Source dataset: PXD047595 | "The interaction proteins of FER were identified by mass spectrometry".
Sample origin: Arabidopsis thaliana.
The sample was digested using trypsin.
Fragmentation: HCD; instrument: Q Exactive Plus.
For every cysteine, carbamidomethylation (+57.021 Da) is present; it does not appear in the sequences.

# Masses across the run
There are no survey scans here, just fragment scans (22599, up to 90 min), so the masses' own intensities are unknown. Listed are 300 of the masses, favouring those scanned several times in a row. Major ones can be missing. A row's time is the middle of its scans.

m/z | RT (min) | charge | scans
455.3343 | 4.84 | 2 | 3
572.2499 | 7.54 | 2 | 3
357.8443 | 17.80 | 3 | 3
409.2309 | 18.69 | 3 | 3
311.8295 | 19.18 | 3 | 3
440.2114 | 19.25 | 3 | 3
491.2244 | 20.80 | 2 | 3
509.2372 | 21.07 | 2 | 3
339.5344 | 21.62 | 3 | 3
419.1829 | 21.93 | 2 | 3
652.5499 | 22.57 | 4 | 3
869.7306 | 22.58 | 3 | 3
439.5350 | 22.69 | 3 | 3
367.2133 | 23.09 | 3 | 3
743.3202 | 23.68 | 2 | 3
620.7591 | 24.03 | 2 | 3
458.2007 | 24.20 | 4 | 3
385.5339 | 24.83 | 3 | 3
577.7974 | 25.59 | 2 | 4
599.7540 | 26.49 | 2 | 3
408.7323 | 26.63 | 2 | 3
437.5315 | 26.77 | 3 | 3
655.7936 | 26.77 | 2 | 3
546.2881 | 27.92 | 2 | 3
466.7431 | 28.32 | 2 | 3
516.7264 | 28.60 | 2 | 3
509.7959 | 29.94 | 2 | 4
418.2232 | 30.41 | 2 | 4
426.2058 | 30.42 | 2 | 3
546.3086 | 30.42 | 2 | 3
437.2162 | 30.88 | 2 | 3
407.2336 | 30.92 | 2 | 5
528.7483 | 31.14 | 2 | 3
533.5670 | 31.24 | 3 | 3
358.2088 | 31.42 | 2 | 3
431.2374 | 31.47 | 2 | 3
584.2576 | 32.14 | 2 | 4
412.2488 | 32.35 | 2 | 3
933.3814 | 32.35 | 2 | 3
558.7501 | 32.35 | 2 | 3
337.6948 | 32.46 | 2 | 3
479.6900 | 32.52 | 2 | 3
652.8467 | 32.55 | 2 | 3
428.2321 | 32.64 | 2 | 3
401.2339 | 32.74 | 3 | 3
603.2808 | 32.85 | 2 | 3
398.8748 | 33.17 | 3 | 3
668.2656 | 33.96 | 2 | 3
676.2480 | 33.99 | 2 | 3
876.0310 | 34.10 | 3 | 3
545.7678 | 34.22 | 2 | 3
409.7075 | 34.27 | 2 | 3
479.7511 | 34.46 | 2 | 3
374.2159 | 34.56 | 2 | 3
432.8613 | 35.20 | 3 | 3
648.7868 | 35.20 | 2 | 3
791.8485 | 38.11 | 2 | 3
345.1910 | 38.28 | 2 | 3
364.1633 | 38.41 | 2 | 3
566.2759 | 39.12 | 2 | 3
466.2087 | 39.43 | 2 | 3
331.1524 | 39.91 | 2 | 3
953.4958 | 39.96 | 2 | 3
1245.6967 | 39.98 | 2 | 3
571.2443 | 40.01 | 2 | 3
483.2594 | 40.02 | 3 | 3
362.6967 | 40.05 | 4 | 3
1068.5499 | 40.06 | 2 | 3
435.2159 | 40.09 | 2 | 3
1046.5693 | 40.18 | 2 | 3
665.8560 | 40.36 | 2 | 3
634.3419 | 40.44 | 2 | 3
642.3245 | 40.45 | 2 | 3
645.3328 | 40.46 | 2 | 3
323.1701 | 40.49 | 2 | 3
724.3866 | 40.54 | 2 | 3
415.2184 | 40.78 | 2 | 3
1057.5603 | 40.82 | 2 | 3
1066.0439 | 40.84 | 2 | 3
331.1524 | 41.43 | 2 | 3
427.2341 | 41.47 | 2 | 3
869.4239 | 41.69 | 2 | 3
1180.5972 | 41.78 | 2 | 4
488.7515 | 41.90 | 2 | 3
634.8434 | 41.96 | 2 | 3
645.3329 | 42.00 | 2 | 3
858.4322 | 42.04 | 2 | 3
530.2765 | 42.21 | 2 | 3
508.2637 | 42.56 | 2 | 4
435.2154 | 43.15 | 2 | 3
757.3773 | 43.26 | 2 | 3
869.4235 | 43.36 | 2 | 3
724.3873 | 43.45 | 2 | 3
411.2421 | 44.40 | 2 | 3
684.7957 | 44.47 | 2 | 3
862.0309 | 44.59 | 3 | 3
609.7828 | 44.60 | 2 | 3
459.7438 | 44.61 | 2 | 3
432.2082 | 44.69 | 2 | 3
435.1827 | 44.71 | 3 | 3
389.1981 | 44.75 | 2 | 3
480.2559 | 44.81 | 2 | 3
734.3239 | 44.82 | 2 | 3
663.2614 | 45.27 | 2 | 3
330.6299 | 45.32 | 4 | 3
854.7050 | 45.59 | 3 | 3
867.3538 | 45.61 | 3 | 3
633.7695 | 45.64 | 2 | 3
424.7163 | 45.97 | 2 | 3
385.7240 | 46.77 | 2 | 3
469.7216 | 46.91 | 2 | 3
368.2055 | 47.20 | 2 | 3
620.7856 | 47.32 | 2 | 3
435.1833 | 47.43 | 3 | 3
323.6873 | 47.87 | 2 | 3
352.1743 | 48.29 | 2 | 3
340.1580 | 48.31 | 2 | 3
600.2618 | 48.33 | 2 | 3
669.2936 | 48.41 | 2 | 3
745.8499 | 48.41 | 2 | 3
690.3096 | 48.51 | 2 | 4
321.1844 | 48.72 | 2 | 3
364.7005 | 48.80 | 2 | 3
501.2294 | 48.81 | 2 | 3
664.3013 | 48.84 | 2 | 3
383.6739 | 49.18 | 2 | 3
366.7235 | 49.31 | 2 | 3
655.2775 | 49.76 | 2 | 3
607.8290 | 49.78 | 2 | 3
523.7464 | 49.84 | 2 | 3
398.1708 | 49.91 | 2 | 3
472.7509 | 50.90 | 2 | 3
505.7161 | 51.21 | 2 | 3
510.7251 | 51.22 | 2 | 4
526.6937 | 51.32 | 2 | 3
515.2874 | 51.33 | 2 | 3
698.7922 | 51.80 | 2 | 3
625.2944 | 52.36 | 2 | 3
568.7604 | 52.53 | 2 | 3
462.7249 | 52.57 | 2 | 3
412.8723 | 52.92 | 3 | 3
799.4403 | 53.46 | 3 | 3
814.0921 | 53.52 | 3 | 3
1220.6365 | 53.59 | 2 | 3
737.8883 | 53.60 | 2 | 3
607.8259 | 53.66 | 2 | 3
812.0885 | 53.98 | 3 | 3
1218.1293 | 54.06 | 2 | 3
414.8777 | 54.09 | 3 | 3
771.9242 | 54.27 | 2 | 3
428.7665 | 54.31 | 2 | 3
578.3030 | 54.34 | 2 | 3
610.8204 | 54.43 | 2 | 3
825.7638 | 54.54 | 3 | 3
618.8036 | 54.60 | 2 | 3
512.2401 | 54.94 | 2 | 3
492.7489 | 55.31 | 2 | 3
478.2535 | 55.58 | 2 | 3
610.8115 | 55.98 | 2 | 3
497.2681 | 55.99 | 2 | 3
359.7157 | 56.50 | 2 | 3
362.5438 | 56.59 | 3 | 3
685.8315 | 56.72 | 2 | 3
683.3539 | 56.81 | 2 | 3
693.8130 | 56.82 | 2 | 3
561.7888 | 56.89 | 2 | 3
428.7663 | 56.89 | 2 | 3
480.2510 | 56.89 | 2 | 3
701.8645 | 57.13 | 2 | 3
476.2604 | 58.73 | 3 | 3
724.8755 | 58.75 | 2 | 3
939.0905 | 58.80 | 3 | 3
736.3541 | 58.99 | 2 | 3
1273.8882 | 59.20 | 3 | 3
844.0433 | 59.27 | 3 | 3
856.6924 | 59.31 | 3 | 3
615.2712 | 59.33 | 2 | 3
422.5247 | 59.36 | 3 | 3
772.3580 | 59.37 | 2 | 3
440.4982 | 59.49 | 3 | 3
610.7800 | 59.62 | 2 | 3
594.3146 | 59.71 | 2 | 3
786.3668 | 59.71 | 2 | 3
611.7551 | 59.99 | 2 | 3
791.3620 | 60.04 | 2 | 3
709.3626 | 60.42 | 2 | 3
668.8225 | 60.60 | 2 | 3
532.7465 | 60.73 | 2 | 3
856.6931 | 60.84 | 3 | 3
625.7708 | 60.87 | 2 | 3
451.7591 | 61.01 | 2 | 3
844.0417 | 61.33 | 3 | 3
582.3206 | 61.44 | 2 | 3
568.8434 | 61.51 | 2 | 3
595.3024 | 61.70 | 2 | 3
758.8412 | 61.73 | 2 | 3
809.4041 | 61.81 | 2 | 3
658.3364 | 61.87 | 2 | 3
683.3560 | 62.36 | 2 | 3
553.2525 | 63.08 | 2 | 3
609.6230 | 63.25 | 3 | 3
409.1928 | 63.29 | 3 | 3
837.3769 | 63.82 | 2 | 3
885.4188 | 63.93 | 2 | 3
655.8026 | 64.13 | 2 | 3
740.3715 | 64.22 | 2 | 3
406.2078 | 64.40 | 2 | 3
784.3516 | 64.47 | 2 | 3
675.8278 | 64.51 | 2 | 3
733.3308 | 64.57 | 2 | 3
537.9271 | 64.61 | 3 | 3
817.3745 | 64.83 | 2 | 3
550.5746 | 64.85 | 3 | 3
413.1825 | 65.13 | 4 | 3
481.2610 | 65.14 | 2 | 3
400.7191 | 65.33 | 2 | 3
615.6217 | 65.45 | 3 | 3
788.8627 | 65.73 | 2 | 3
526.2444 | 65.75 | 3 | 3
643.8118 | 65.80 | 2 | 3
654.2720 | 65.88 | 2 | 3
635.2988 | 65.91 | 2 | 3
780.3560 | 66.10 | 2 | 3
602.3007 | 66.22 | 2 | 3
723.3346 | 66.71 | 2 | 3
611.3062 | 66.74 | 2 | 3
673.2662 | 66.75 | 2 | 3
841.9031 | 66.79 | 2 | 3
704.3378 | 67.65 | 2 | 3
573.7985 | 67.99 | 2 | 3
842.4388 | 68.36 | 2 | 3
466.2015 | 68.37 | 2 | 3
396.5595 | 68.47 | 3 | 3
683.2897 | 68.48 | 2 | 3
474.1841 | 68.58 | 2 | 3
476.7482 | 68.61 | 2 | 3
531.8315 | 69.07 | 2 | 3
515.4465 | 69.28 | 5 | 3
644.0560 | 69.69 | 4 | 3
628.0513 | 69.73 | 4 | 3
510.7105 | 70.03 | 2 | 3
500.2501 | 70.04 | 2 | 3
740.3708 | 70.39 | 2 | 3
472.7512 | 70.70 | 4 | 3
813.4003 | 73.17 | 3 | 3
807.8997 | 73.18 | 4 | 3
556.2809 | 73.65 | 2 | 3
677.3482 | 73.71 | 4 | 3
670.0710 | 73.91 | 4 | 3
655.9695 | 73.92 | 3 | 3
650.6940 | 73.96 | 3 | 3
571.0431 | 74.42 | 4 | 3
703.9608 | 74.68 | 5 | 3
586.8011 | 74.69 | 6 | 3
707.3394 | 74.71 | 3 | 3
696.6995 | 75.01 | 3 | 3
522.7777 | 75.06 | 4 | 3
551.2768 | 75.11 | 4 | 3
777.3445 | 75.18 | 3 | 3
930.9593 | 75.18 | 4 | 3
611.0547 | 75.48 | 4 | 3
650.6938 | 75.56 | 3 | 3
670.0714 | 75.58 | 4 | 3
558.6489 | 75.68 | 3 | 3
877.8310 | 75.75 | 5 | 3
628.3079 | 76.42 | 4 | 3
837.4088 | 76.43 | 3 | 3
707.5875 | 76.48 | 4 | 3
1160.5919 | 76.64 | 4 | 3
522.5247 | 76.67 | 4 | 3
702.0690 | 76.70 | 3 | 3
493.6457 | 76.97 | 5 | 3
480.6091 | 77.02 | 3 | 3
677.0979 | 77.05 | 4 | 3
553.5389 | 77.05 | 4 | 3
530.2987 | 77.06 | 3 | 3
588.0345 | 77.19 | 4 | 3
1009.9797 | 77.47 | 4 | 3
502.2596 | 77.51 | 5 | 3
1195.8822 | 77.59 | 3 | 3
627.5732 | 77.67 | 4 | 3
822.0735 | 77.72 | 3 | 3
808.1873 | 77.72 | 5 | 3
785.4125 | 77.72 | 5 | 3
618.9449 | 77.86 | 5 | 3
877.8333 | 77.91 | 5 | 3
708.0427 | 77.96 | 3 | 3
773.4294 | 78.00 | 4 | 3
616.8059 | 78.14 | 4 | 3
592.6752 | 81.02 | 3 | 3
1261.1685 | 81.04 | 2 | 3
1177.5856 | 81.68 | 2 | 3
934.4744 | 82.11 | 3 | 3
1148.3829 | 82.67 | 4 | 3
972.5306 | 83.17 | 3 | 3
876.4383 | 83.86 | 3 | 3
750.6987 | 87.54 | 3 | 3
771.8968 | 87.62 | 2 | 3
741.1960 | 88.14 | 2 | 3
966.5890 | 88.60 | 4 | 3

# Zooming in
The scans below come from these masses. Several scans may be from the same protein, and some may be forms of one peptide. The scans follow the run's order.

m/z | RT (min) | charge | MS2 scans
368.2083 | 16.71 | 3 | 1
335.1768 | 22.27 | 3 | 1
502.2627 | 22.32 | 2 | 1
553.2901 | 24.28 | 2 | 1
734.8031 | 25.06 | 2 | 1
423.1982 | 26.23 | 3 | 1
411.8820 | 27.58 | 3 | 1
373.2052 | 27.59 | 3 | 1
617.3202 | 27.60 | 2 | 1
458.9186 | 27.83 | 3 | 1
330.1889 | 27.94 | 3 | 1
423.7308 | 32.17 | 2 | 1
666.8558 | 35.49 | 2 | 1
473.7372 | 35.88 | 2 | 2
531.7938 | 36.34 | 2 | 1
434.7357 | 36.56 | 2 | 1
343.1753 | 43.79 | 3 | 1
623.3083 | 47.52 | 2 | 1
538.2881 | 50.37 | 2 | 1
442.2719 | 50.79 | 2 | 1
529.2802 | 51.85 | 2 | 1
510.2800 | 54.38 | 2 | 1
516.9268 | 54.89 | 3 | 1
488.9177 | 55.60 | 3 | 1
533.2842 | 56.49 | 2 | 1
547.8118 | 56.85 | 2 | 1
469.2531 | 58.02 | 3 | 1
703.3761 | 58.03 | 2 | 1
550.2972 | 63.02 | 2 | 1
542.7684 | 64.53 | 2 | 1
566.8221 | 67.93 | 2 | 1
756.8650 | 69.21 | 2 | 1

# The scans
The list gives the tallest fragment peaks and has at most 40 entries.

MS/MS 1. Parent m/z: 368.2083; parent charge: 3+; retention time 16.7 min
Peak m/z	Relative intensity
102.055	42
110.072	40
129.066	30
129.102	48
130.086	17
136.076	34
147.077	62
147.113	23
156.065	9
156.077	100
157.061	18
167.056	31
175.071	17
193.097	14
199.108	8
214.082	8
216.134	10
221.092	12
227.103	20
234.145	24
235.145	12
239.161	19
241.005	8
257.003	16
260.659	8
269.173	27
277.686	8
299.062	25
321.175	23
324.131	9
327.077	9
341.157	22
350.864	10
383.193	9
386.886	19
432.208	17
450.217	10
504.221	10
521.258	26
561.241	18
Match: KKPEVAESSK
Estimated probability: 99%
Protein: Calnexin homolog 1 (CNX1, P29402)
Fragment assignments:
y1 +K	147.113
y2 +S	234.145
y3 +S	321.175
y4 +E	450.217
y5 +A	521.258
b2++ +KK	129.102
y1-NH3	130.086
y2-H2O	216.134
y4-H2O	432.208
y5-NH3	504.221
E immonium	102.055

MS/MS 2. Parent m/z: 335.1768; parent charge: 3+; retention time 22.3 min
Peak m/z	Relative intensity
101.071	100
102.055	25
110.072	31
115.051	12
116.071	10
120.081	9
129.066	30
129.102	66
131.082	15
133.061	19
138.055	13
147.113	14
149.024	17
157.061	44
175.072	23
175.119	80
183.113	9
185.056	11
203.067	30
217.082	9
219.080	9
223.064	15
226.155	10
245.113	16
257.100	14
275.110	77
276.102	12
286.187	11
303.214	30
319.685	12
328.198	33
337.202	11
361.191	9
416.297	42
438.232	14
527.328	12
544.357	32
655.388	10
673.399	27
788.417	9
Match: GASDEQIKR
Estimated probability: 99%
Protein: DnaJ protein ERDJ3B (ERDJ3B, Q9LZK5)
Fragment assignments:
y1 +R	175.119
y2 +K	303.214
y3 +I	416.297
y4 +Q	544.357
y5 +E	673.399
y5++	337.202
y7++ +SD	438.232
b2 +GA	129.066
y2-NH3	286.187
y4-NH3	527.328
y5-H2O	655.388
y5-H2O++	328.198
a2	101.071
int. SD-CO	175.072
int. SD-H2O	185.056
int. SD	203.067
E immonium	102.055

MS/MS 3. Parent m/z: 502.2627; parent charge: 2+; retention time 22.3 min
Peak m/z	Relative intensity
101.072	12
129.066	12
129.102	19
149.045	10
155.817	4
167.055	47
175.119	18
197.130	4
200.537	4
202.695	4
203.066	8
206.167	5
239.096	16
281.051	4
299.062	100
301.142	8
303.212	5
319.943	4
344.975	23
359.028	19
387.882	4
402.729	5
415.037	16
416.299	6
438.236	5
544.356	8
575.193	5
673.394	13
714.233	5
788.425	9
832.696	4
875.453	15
The same neutral mass as scan 2, in a different charge state and at about the same time. The peaks in common include scan 2's b2, y1, y2, y3, y4, y5 and y7++.
Match: GASDEQIKR
Estimated probability: 99%
Protein: DnaJ protein ERDJ3B (ERDJ3B, Q9LZK5)
Fragment assignments:
y1 +R	175.119
y2 +K	303.212
y3 +I	416.299
y4 +Q	544.356
y5 +E	673.394
y6 +D	788.425
y7 +S	875.453
y7++	438.236
b2 +GA	129.066
a2	101.072

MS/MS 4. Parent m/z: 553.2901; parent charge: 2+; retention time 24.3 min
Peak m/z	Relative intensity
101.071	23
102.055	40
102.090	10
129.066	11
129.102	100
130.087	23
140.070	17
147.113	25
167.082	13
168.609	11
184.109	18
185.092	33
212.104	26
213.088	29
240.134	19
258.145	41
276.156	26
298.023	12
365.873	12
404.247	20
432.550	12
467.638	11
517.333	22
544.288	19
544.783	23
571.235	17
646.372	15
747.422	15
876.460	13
Match: QTETELKEK
Estimated probability: 99%
Protein: Chaperonin 60 subunit beta 1, chloroplastic (CPN60B1, P21240) (or a close relative)
Fragment assignments:
y1 +K	147.113
y2 +E	276.156
y3 +K	404.247
y4 +L	517.333
y5 +E	646.372
y6 +T	747.422
y7 +E	876.460
y1-H2O	129.102
y1-NH3	130.087
y2-H2O	258.145
b2-H2O	212.104
b2-NH3	213.088
b5-H2O	571.235
a1	101.071
p-H2O++	544.288
p-NH3++	544.783
E immonium	102.055

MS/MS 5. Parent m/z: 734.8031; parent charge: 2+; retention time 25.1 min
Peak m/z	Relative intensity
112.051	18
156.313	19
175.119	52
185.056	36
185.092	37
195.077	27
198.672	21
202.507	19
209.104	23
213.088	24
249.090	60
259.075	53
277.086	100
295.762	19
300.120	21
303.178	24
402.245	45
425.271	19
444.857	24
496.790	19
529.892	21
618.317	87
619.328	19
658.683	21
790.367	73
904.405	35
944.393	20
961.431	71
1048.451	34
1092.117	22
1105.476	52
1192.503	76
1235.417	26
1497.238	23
Match: M[+15.9949]ESGSGNGDSEVQR
Estimated probability: 99%
Protein: hypothetical protein (AT9943_LOCUS19623, A0A7G2FBV7) (or a close relative)
Fragment assignments:
y1 +R	175.119
y2 +Q	303.178
y3 +V	402.245
y5 +SE	618.317
y7 +GD	790.367
y8 +N	904.405
y9 +G	961.431
y10 +S	1048.451
y11 +G	1105.476
y12 +S	1192.503
b2 +M[+15.9949]E	277.086
y9-NH3	944.393
b2-CH4SO	213.088
b2-H2O	259.075
b3-CH4SO	300.120
a2	249.090

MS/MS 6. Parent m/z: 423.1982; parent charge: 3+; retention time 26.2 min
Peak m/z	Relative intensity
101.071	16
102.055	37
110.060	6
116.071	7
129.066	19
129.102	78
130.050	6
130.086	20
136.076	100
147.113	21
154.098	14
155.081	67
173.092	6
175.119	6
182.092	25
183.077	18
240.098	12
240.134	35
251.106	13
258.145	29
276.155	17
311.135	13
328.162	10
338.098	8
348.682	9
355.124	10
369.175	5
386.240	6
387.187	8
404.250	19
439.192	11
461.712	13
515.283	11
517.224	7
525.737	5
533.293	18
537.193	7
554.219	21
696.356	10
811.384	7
Match: QAEQDYEKEK
Estimated probability: 99%
Protein: Chaperonin 60 subunit beta 1, chloroplastic (CPN60B1, P21240) (or a close relative)
Fragment assignments:
y1 +K	147.113
y2 +E	276.155
y3 +K	404.250
y4 +E	533.293
y5 +Y	696.356
y5++	348.682
y6 +D	811.384
y1-H2O	129.102
y1-NH3	130.086
y2-H2O	258.145
y3-H2O	386.240
y4-H2O	515.283
y7-NH3++	461.712
y8-H2O++	525.737
b2-H2O	182.092
b2-NH3	183.077
b3-H2O	311.135
b4-H2O	439.192
b5-H2O	554.219
a1	101.071
int. EKE-H2O	369.175
int. EKE	387.187
E immonium	102.055
Y immonium	136.076

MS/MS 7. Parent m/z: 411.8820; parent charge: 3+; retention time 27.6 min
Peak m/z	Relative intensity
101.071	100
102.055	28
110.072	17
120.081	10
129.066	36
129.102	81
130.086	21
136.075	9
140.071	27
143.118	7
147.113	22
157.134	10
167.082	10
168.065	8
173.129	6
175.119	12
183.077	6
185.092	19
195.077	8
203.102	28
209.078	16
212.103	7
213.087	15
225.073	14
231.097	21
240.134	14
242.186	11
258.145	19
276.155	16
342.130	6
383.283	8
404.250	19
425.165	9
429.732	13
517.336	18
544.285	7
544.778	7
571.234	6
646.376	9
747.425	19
Compared with scan 4, this peptide measures about 128.06 Da heavier. The peaks in common include that scan's y1, y2, y3, y4, y5 and y6.
Match: GAQTETELKEK
Estimated probability: 99%
Protein: Chaperonin 60 subunit beta 1, chloroplastic (CPN60B1, P21240) (or a close relative)
Fragment assignments:
y1 +K	147.113
y2 +E	276.155
y3 +K	404.250
y4 +L	517.336
y5 +E	646.376
y6 +T	747.425
b2 +GA	129.066
y1-H2O	129.102
y1-NH3	130.086
y2-H2O	258.145
y7-H2O++	429.732
y9-H2O++	544.285
y9-NH3++	544.778
b6-NH3	571.234
a2	101.071
int. TE-CO	203.102
int. TE-H2O	213.087
int. TE	231.097
int. LK	242.186
E immonium	102.055

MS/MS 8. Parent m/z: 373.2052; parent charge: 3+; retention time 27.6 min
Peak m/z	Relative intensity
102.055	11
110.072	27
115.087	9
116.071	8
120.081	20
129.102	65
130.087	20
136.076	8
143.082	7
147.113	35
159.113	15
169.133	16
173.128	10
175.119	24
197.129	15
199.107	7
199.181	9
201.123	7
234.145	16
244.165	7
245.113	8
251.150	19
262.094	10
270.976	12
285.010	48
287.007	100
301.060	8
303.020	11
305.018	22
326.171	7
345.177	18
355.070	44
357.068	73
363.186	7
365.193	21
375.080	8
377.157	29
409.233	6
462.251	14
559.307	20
Match: IHNPPPVESK
Estimated probability: 99%
Protein: Remorin (DBP, O80837)
Fragment assignments:
y1 +K	147.113
y2 +S	234.145
y3 +E	363.186
b2 +IH	251.150
b3 +N	365.193
b4 +P	462.251
y1-H2O	129.102
y1-NH3	130.087
y3-H2O	345.177
p++	559.307
int. PVE	326.171
E immonium	102.055
H immonium	110.072

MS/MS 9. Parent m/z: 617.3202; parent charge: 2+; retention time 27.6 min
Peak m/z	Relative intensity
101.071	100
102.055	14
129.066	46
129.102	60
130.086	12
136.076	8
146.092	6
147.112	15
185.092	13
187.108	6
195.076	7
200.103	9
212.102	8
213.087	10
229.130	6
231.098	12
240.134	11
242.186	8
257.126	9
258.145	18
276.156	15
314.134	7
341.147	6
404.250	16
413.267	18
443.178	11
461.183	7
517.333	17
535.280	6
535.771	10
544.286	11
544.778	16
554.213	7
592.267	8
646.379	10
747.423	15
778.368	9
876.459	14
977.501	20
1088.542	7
Same neutral mass as scan 7, in a different charge state and at about the same time. Recurring here: scan 7's b2, y1, y2, y3, y4, y5 and y6.
Match: GAQTETELKEK
Estimated probability: 99%
Protein: Chaperonin 60 subunit beta 1, chloroplastic (CPN60B1, P21240) (or a close relative)
Fragment assignments:
y1 +K	147.112
y2 +E	276.156
y3 +K	404.250
y4 +L	517.333
y5 +E	646.379
y6 +T	747.423
y7 +E	876.459
y8 +T	977.501
b2 +GA	129.066
b3 +Q	257.126
y1-H2O	129.102
y1-NH3	130.086
y2-H2O	258.145
y9-NH3	1088.542
y9-H2O++	544.286
y9-NH3++	544.778
b4-NH3	341.147
a2	101.071
a3	229.130
int. AQ	200.103
int. TE-H2O	213.087
int. TE	231.098
int. LK	242.186
int. TETE	461.183
E immonium	102.055

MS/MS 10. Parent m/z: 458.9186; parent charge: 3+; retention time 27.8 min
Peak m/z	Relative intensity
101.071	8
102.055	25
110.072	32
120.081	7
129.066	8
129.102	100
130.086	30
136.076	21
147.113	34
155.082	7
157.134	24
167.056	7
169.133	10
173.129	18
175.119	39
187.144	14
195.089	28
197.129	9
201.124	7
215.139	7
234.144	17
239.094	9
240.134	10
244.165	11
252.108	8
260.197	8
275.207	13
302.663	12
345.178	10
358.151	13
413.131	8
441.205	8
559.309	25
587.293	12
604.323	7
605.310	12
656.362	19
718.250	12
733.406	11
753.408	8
Match: EKIHNPPPVESK
Estimated probability: 90%
Protein: Remorin (DBP, O80837)
Fragment assignments:
y1 +K	147.113
y2 +S	234.144
y5 +PVE	559.309
y6 +P	656.362
y7 +P	753.408
y1-H2O	129.102
y1-NH3	130.086
y3-H2O	345.178
b2-H2O	240.134
b5-H2O	604.323
b5-NH3	605.310
b5-H2O++	302.663
a1	102.055
H immonium	110.072

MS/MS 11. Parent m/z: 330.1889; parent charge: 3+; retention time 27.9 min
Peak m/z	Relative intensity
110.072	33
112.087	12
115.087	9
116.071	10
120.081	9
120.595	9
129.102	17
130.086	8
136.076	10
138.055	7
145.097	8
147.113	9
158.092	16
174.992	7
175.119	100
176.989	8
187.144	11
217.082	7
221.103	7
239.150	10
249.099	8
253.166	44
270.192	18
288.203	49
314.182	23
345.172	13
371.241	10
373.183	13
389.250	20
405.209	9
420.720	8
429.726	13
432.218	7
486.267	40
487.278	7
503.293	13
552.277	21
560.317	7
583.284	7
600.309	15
Match: LRTDNTIR
Estimated probability: 99%
Protein: Large ribosomal subunit protein eL39z/eL39x (RPL39A, P51424)
Fragment assignments:
y1 +R	175.119
y2 +I	288.203
y3 +T	389.250
y4 +N	503.293
b2 +LR	270.192
b3 +T	371.241
b4 +D	486.267
b5 +N	600.309
y1-NH3	158.092
y7-NH3++	429.726
b2-NH3	253.166
b5-NH3	583.284
int. TD	217.082
int. RTD	373.183
R-NH3 immonium	112.087

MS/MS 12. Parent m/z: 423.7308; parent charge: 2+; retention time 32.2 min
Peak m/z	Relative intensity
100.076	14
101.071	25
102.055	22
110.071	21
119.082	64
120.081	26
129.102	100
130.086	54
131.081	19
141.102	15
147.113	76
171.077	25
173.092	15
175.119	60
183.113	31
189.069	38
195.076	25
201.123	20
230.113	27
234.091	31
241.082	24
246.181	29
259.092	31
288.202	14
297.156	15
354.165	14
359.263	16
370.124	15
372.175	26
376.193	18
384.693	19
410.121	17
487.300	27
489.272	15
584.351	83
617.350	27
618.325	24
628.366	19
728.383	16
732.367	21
Match: TQEELVK
Estimated probability: 95%
Protein: phosphoenolpyruvate carboxylase (AT9943_LOCUS9249, A0A7G2EJX0)
Fragment assignments:
y1 +K	147.113
y2 +V	246.181
y3 +L	359.263
y5 +EE	617.350
b2 +TQ	230.113
y1-H2O	129.102
y1-NH3	130.086
y6-NH3	728.383
int. EEL-H2O	354.165
int. EEL	372.175
Q immonium	101.071
E immonium	102.055

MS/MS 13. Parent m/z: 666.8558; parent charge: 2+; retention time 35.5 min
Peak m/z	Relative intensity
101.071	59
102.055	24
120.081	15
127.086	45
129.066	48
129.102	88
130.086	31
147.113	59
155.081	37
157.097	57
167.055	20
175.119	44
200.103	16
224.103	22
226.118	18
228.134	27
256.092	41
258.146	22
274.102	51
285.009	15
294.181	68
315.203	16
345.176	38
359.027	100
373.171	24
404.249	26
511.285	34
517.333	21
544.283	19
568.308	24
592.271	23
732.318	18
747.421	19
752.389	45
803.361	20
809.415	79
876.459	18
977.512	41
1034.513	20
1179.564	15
Against scan 9, this peptide measures about 99.07 Da heavier. Shared peaks include scan 9's y1, y3, y4, y6, y7 and y8. Moved by the same mass: that scan's b2 to 228.134 (b3 here).
Match: VGAQTETELKEK
Estimated probability: 99%
Protein: Chaperonin 60 subunit beta 1, chloroplastic (CPN60B1, P21240) (or a close relative)
Fragment assignments:
y1 +K	147.113
y3 +KE	404.249
y4 +L	517.333
y6 +TE	747.421
y7 +E	876.459
y8 +T	977.512
b2 +VG	157.097
b3 +A	228.134
y1-NH3	130.086
y2-H2O	258.146
y9-H2O++	544.283
a2	129.102
Q immonium	101.071
E immonium	102.055

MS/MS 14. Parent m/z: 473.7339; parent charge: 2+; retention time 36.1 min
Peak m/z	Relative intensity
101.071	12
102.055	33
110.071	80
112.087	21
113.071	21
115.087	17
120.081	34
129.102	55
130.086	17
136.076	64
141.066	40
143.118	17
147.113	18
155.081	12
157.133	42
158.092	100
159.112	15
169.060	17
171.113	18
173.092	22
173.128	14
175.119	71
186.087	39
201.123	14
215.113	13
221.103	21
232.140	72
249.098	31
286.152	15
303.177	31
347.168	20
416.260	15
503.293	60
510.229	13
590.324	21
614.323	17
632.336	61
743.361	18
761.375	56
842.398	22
Match: NAEESLAGR
Estimated probability: 99%
Protein: Lysine--tRNA ligase, cytoplasmic (At3g11710, Q9ZPI1)
Fragment assignments:
y1 +R	175.119
y2 +G	232.140
y3 +A	303.177
y4 +L	416.260
y5 +S	503.293
y6 +E	632.336
y7 +E	761.375
b2 +NA	186.087
y2-NH3	215.113
y3-NH3	286.152
y6-H2O	614.323
y7-H2O	743.361
b2-NH3	169.060
a2	158.092
int. SL-CO	173.128
int. SL	201.123
E immonium	102.055
R-NH3 immonium	112.087

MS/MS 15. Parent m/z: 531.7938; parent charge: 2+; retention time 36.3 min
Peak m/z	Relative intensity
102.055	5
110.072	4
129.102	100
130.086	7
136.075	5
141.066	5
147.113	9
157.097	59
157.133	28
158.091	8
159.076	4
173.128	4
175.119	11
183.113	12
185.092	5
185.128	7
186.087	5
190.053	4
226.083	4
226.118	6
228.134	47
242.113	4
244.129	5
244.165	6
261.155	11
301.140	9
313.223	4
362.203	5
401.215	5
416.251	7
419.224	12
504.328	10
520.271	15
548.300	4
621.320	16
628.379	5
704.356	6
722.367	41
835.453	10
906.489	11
Match: GVAITTTGTNK
Estimated probability: 99%
Protein: Mitochondrial outer membrane protein porin 3 (VDAC3, Q9SMX3)
Fragment assignments:
y1 +K	147.113
y2 +N	261.155
y3 +T	362.203
y4 +G	419.224
y5 +T	520.271
y6 +T	621.320
y7 +T	722.367
y8 +I	835.453
y9 +A	906.489
b2 +GV	157.097
b3 +A	228.134
y1-NH3	130.086
y2-NH3	244.129
y4-H2O	401.215
y7-H2O	704.356
a2	129.102
int. TG-H2O	141.066
int. AI-CO	157.133
int. TG	159.076
int. AI	185.128

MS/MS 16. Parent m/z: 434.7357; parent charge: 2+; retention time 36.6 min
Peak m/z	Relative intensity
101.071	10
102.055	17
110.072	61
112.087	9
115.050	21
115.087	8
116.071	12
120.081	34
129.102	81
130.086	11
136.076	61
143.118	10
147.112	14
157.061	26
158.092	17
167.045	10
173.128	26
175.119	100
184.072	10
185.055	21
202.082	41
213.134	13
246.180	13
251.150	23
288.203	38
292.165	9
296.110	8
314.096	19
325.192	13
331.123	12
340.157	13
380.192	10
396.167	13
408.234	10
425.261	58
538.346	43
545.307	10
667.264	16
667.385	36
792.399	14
Match: SNELHLR
Estimated probability: 99%
Protein: ATP synthase subunit b, chloroplastic (atpF, P56759)
Fragment assignments:
y1 +R	175.119
y2 +L	288.203
y3 +H	425.261
y4 +L	538.346
y5 +E	667.385
b2 +SN	202.082
b3 +E	331.123
y1-NH3	158.092
y3-NH3	408.234
y5-H2O++	325.192
b2-H2O	184.072
b2-NH3	185.055
b3-NH3	314.096
int. LH	251.150
int. ELH	380.192
E immonium	102.055
H immonium	110.072
R-NH3 immonium	112.087

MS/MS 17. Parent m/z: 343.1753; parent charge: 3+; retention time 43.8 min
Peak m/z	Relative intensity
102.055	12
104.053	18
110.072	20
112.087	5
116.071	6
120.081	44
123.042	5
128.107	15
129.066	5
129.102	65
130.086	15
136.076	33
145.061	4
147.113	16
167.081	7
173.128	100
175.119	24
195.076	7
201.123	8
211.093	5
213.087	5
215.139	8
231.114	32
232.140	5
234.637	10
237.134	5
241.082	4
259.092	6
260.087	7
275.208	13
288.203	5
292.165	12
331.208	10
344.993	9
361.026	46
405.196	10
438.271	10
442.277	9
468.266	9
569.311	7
Match: SIEEMYKK
Estimated probability: 99%
Protein: Large ribosomal subunit protein uL18y (RPL5B, P49227)
Fragment assignments:
y1 +K	147.113
y2 +K	275.208
y3 +Y	438.271
y4 +M	569.311
b2 +SI	201.123
y1-H2O	129.102
y1-NH3	130.086
y6-H2O++	405.196
a2	173.128
E immonium	102.055
M immonium	104.053
Y immonium	136.076

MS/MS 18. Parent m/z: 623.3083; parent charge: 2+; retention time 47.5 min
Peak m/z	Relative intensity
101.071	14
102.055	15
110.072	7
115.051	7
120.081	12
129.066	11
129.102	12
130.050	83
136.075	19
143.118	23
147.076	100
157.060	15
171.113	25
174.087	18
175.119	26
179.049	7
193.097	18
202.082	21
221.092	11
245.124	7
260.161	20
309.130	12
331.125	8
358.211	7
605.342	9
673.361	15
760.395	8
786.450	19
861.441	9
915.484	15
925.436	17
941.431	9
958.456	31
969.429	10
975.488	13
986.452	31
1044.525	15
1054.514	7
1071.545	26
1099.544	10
Match: NSEELREGAIQ
Estimated probability: 99%
Protein: ATP synthase subunit b, chloroplastic (atpF, P56759)
Fragment assignments:
y1 +Q	147.076
y2 +I	260.161
y6	673.361
y7 +L	786.450
y8 +E	915.484
y9 +E	1044.525
b2 +NS	202.082
b3 +E	331.125
b9	986.452
b10 +I	1099.544
y1-H2O	129.066
y1-NH3	130.050
b9-NH3	969.429
a2	174.087
a9	958.456
a10	1071.545
Q immonium	101.071
E immonium	102.055

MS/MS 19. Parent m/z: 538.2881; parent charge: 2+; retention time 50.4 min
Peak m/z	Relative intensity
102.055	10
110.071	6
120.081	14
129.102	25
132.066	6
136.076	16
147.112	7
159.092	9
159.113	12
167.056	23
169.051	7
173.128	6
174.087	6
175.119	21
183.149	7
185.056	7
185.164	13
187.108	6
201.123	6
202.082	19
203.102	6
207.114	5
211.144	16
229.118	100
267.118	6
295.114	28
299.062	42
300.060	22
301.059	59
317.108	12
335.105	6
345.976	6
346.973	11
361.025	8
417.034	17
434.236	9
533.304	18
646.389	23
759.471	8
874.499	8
Match: NSDIIVTASR
Estimated probability: 99%
Protein: Small ribosomal subunit protein RACK1x (RACK1C, Q9LV28)
Fragment assignments:
y1 +R	175.119
y4 +TAS	434.236
y5 +V	533.304
y6 +I	646.389
y7 +I	759.471
y8 +D	874.499
b2 +NS	202.082
b3 +D	317.108
b2-NH3	185.056
a2	174.087

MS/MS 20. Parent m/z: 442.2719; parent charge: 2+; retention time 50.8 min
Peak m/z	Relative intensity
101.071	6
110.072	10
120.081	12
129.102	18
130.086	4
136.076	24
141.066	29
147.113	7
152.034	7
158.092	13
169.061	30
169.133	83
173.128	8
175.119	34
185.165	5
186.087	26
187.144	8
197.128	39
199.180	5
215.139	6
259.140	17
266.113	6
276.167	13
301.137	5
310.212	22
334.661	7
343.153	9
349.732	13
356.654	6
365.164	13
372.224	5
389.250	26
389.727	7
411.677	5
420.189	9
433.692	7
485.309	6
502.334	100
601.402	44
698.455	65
Match: ANPVLITR
Estimated probability: 99%
Protein: Chaperonin 60 subunit beta 1, chloroplastic (CPN60B1, P21240) (or a close relative)
Fragment assignments:
y1 +R	175.119
y2 +T	276.167
y3 +I	389.250
y4 +L	502.334
y5 +V	601.402
y6 +P	698.455
y6++	349.732
b2 +AN	186.087
y2-NH3	259.140
y3-NH3	372.224
y4-NH3	485.309
b2-NH3	169.061
b3-NH3	266.113
a2	158.092
int. PV-CO	169.133
int. IT-CO	187.144
int. PV	197.128
int. IT	215.139
int. PVL	310.212

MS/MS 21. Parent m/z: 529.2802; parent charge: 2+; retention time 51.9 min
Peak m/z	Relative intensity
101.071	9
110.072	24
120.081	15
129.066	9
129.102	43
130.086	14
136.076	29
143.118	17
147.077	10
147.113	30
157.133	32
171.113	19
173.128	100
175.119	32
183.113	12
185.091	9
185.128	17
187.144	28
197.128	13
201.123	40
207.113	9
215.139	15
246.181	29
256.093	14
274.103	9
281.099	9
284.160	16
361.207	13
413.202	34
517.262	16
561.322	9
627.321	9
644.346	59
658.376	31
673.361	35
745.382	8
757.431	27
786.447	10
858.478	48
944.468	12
Match: VSPENGLDVK
Estimated probability: 90%
Protein: Mitogen-activated protein kinase (AT9943_LOCUS17673, A0A7G2F3G2)
Fragment assignments:
y1 +K	147.113
y2 +V	246.181
y3 +D	361.207
b3 +VSP	284.160
b4 +E	413.202
y1-H2O	129.102
y1-NH3	130.086

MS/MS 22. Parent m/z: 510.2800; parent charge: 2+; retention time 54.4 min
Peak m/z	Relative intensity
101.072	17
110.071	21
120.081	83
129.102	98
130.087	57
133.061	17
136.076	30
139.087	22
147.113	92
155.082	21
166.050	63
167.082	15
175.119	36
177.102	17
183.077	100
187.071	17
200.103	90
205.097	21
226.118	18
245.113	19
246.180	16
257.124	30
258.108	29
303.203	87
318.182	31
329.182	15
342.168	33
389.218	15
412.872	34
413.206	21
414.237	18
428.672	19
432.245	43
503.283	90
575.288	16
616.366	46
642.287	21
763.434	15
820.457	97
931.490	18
Match: AQGFIAEGVK
Estimated probability: 99%
Protein: Chaperonin 60 subunit beta 1, chloroplastic (CPN60B1, P21240) (or a close relative)
Fragment assignments:
y1 +K	147.113
y2 +V	246.180
y3 +G	303.203
y4 +E	432.245
y5 +A	503.283
y6 +I	616.366
y7 +F	763.434
y8 +G	820.457
b2 +AQ	200.103
b3 +G	257.124
y1-H2O	129.102
y1-NH3	130.087
y4-H2O	414.237
y9-NH3	931.490
b2-NH3	183.077
int. GF-CO	177.102
int. EG	187.071
int. GF	205.097
int. AEG	258.108
int. GFI	318.182
int. GFIA	389.218
Q immonium	101.072
F immonium	120.081

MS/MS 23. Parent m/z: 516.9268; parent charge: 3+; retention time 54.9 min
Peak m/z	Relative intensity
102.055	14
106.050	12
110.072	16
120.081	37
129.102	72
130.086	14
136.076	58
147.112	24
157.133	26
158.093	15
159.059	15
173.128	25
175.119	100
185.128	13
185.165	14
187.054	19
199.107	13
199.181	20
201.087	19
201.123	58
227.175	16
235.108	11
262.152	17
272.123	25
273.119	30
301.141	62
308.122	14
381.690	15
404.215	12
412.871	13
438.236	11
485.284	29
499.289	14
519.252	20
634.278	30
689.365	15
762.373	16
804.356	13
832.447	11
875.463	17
Match: NPEAYVLKDQESR
Estimated probability: 99%
Protein: Lysine--tRNA ligase, cytoplasmic (At3g11710, Q9ZPI1)
Fragment assignments:
y1 +R	175.119
y2 +S	262.152
y4 +QE	519.252
y5 +D	634.278
y6 +K	762.373
y6++	381.690
y7 +L	875.463
y7++	438.236
y1-NH3	158.093
E immonium	102.055
Y immonium	136.076

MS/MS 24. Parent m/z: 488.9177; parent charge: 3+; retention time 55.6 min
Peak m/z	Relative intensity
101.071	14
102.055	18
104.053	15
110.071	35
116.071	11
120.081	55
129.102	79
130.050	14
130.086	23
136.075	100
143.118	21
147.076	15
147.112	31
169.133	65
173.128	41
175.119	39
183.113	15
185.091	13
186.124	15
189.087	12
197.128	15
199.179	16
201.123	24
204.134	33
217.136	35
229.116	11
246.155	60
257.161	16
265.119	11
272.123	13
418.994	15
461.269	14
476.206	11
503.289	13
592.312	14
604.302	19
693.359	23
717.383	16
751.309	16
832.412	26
Match: IMTSTVDIKDDAR
Estimated probability: 99%
Protein: Uncharacterized protein At2g34160 (At2g34160, O22969)
Fragment assignments:
y1 +R	175.119
y2 +A	246.155
y4 +DD	476.206
y5 +K	604.302
y6 +I	717.383
y7 +D	832.412
a2	217.136
M immonium	104.053

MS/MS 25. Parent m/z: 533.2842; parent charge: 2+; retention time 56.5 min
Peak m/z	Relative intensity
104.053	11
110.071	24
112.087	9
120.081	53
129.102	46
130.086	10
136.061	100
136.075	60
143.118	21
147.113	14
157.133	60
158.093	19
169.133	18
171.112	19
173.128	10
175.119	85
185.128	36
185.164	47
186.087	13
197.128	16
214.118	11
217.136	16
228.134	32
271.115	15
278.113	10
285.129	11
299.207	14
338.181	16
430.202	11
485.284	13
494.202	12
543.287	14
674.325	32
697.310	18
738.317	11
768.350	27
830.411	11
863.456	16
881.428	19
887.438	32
Match: AIIATEEYR
Estimated probability: 99%
Protein: phosphoenolpyruvate carboxylase (AT9943_LOCUS9249, A0A7G2EJX0)
Fragment assignments:
y1 +R	175.119
y2 +Y	338.181
y5 +TEE	697.310
y6 +A	768.350
y7 +I	881.428
b2 +AI	185.128
y1-NH3	158.093
a2	157.133
R-NH3 immonium	112.087
Y immonium	136.075

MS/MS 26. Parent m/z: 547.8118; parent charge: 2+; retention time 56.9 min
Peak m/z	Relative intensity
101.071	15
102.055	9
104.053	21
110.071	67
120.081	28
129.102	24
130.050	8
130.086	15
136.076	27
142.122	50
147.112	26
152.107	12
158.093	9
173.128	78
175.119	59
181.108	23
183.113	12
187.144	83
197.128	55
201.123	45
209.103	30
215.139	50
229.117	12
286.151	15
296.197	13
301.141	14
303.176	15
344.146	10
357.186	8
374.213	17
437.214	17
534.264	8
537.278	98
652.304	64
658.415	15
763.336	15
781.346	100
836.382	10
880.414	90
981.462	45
Match: HALDPLTTVK
Estimated probability: 60%
Protein: Mitochondrial outer membrane protein porin 3 (VDAC3, Q9SMX3), if the peptide is right
Fragment assignments:
y1 +K	147.112
y6	658.415
b2 +HA	209.103
b4 +LD	437.214
b5 +P	534.264
y1-H2O	129.102
y1-NH3	130.086
a2	181.108
H immonium	110.071

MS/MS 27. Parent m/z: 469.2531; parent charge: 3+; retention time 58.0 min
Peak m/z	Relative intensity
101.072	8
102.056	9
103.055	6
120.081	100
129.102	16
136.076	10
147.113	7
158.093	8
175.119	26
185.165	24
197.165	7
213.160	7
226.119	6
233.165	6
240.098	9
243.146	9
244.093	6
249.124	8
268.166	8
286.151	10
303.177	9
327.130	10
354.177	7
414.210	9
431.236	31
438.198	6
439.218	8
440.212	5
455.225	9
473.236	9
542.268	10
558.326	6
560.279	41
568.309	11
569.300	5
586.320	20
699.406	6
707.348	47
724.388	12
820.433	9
Match: KNETILFEQQR
Estimated probability: 99%
Protein: ATP synthase subunit b, chloroplastic (atpF, P56759)
Fragment assignments:
y1 +R	175.119
y2 +Q	303.177
y3 +Q	431.236
y4 +E	560.279
y5 +F	707.348
y5++	354.177
y6 +L	820.433
b2 +KN	243.146
b4 +ET	473.236
b5 +I	586.320
b6 +L	699.406
y1-NH3	158.093
y2-NH3	286.151
y3-NH3	414.210
y4-H2O	542.268
b2-NH3	226.119
b4-H2O	455.225
b5-H2O	568.309
a5	558.326
int. NE	244.093
Q immonium	101.072
E immonium	102.056
F immonium	120.081

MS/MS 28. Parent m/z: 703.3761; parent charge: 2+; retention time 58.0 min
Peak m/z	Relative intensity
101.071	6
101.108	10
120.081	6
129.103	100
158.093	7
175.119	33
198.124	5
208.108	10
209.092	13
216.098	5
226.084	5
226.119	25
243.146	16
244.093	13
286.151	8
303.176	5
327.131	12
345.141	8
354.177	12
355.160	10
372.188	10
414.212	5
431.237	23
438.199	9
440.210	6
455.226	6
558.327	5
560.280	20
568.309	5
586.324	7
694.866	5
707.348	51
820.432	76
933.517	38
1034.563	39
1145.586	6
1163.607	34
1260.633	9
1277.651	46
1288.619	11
Same neutral mass as scan 27, in a different charge state and at about the same time. The peaks in common include scan 27's b5, y1, y2, y3, y4, y5, y5++ and y6.
Match: KNETILFEQQR
Estimated probability: 99%
Protein: ATP synthase subunit b, chloroplastic (atpF, P56759)
Fragment assignments:
y1 +R	175.119
y2 +Q	303.176
y3 +Q	431.237
y4 +E	560.280
y5 +F	707.348
y5++	354.177
y6 +L	820.432
y7 +I	933.517
y8 +T	1034.563
y9 +E	1163.607
y10 +N	1277.651
b2 +KN	243.146
b3 +E	372.188
b5 +TI	586.324
y1-NH3	158.093
y2-NH3	286.151
y3-NH3	414.212
y9-H2O	1145.586
y10-NH3	1260.633
b2-NH3	226.119
b3-NH3	355.160
b4-H2O	455.226
b5-H2O	568.309
a1	101.108
a5	558.327
p-NH3++	694.866
int. NE-CO	216.098
int. NE-H2O	226.084
int. NE	244.093
int. NET-H2O	327.131
int. NET	345.141
Q immonium	101.071
F immonium	120.081

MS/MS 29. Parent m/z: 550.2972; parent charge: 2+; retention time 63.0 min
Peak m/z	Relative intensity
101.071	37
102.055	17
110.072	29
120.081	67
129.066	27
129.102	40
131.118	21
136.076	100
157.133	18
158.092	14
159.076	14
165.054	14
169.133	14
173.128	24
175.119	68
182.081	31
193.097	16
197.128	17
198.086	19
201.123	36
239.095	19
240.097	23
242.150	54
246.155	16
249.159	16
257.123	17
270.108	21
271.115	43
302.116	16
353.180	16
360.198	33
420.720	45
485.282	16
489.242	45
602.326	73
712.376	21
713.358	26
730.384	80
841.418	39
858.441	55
Match: GAIQQLENAR
Estimated probability: 99%
Protein: ATP synthase subunit b, chloroplastic (atpF, P56759)
Fragment assignments:
y1 +R	175.119
y2 +A	246.155
y3 +N	360.198
y4 +E	489.242
y5 +L	602.326
y6 +Q	730.384
y7 +Q	858.441
b2 +GA	129.066
b3 +I	242.150
y1-NH3	158.092
y6-H2O	712.376
y6-NH3	713.358
y7-NH3	841.418
y7-H2O++	420.720
b4-NH3	353.180
a2	101.071
int. QQ	257.123
E immonium	102.055

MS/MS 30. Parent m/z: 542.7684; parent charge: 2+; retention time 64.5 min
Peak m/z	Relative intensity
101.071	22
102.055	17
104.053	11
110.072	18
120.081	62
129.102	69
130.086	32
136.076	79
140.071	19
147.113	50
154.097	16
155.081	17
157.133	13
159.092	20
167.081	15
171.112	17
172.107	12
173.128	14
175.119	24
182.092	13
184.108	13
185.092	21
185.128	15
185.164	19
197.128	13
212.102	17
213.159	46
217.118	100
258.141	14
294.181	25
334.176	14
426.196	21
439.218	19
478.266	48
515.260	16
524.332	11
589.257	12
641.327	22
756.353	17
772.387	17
Match: QTVDYPSFK
Estimated probability: 99%
Protein: hypothetical protein (AT9943_LOCUS19623, A0A7G2FBV7) (or a close relative)
Fragment assignments:
y1 +K	147.113
y2 +F	294.181
y4 +PS	478.266
y5 +Y	641.327
y6 +D	756.353
y1-H2O	129.102
y1-NH3	130.086
b2-H2O	212.102
b4-H2O	426.196
b5-H2O	589.257
a1	101.071
F immonium	120.081
Y immonium	136.076

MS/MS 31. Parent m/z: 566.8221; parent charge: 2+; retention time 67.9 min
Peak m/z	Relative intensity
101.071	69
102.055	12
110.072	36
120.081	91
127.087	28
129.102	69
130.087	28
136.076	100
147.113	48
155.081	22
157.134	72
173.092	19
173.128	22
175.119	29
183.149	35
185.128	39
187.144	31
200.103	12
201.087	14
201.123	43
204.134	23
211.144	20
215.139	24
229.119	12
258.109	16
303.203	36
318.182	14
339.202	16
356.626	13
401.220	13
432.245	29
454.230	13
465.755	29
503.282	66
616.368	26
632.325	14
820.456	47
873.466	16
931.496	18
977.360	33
Against scan 22, the neutral mass is about 113.08 Da heavier. Shared peaks include scan 22's y1, y3, y4, y5, y6 and y8.
Match: LAQGFIAEGVK
Estimated probability: 99%
Protein: Chaperonin 60 subunit beta 1, chloroplastic (CPN60B1, P21240) (or a close relative)
Fragment assignments:
y1 +K	147.113
y3 +GV	303.203
y4 +E	432.245
y5 +A	503.282
y6 +I	616.368
y8 +GF	820.456
b2 +LA	185.128
y1-H2O	129.102
y1-NH3	130.087
y9-NH3	931.496
y9-H2O++	465.755
a2	157.134
int. AE-CO	173.092
int. AQ	200.103
int. AE	201.087
int. AEG	258.109
int. GFI	318.182
Q immonium	101.071
E immonium	102.055
F immonium	120.081

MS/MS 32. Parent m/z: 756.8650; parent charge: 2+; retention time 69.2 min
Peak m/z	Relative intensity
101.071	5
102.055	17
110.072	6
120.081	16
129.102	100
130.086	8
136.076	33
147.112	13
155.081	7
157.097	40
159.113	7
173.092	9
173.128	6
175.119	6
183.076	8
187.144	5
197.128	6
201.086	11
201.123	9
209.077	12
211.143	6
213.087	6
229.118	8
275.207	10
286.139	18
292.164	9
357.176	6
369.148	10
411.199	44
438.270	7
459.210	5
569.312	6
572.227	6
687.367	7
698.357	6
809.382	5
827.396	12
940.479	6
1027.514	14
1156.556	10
Compared with scan 17, this peptide measures about 485.21 Da heavier. Recurring here: that scan's y1, y2, y3 and y4.
Match: GVEAESIEEMYKK
Estimated probability: 99%
Protein: Large ribosomal subunit protein uL18y (RPL5B, P49227)
Fragment assignments:
y1 +K	147.112
y2 +K	275.207
y3 +Y	438.270
y4 +M	569.312
y5 +E	698.357
y6 +E	827.396
y7 +I	940.479
y8 +S	1027.514
y9 +E	1156.556
b2 +GV	157.097
b3 +E	286.139
b4 +A	357.176
y1-NH3	130.086
y6-H2O	809.382
a2	129.102
int. EA-CO	173.092
int. SI-CO	173.128
int. EA-H2O	183.076
int. EA	201.086
int. SI	201.123
int. VE	229.118
int. YK	292.164
int. ESIE	459.210
E immonium	102.055
Y immonium	136.076

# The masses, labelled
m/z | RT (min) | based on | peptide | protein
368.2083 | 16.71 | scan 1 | KKPEVAESSK | CNX1
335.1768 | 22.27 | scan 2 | GASDEQIKR | ERDJ3B
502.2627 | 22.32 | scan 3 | GASDEQIKR | ERDJ3B
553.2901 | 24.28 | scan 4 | QTETELKEK | CPN60B1 (or a close relative)
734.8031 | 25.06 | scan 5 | M[+15.9949]ESGSGNGDSEVQR | hypothetical protein (A0A7G2FBV7) (or a close relative)
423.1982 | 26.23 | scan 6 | QAEQDYEKEK | CPN60B1 (or a close relative)
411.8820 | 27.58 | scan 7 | GAQTETELKEK | CPN60B1 (or a close relative)
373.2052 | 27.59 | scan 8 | IHNPPPVESK | DBP
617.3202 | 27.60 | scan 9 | GAQTETELKEK | CPN60B1 (or a close relative)
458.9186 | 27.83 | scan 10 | EKIHNPPPVESK | DBP
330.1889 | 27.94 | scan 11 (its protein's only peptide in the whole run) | LRTDNTIR | RPL39A (rests on one peptide)
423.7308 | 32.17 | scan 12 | TQEELVK | phosphoenolpyruvate carboxylase (A0A7G2EJX0)
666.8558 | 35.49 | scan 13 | VGAQTETELKEK | CPN60B1 (or a close relative)
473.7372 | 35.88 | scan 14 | NAEESLAGR | At3g11710
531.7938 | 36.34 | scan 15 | GVAITTTGTNK | VDAC3
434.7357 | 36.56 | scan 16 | SNELHLR | atpF
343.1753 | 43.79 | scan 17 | SIEEMYKK | RPL5B
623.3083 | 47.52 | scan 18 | NSEELREGAIQ | atpF
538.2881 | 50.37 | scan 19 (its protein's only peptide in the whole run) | NSDIIVTASR | RACK1C (rests on one peptide)
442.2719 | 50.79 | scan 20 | ANPVLITR | CPN60B1 (or a close relative)
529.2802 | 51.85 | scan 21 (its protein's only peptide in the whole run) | VSPENGLDVK | Mitogen-activated protein kinase (A0A7G2F3G2) (rests on one peptide)
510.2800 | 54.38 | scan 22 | AQGFIAEGVK | CPN60B1 (or a close relative)
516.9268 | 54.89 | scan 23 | NPEAYVLKDQESR | At3g11710
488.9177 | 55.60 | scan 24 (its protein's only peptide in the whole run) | IMTSTVDIKDDAR | At2g34160 (rests on one peptide)
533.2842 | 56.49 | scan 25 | AIIATEEYR | phosphoenolpyruvate carboxylase (A0A7G2EJX0)
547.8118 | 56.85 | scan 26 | HALDPLTTVK (uncertain) | VDAC3, if the peptide is right
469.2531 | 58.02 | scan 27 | KNETILFEQQR | atpF
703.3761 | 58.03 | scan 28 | KNETILFEQQR | atpF
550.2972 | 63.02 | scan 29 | GAIQQLENAR | atpF
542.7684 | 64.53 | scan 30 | QTVDYPSFK | hypothetical protein (A0A7G2FBV7) (or a close relative)
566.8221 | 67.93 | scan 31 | LAQGFIAEGVK | CPN60B1 (or a close relative)
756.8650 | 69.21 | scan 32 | GVEAESIEEMYKK | RPL5B

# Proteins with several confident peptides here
- Scans 4, 6, 7, 9, 13, 20, 22 and 31: 7 peptides of Chaperonin 60 subunit beta 1, chloroplastic (CPN60B1, P21240). These scans cover residues 150-160, 166-173, 409-418 and 435-446 of its 600 residues. Each could also come from a close relative.
- Scans 5 and 30: 2 peptides of hypothetical protein (AT9943_LOCUS19623, A0A7G2FBV7). These scans cover residues 250-263 and 406-414 of its 620 residues. Each could also come from a close relative.
- Scans 8 and 10: 2 peptides of Remorin (DBP, O80837). These scans cover residues 34-45 of its 190 residues.
- Scans 12 and 25: 2 peptides of phosphoenolpyruvate carboxylase (AT9943_LOCUS9249, A0A7G2EJX0). These scans cover residues 613-619 and 714-722 of its 1221 residues.
- Scans 14 and 23: 2 peptides of Lysine--tRNA ligase, cytoplasmic (At3g11710, Q9ZPI1). These scans cover residues 137-145 and 250-262 of its 626 residues.
- Scans 16, 18, 27, 28 and 29: 4 peptides of ATP synthase subunit b, chloroplastic (atpF, P56759). These scans cover residues 66-82, 125-135 and 161-167 of its 184 residues.
- Scans 17 and 32: 2 peptides of Large ribosomal subunit protein uL18y (RPL5B, P49227). These scans cover residues 229-241 of its 301 residues.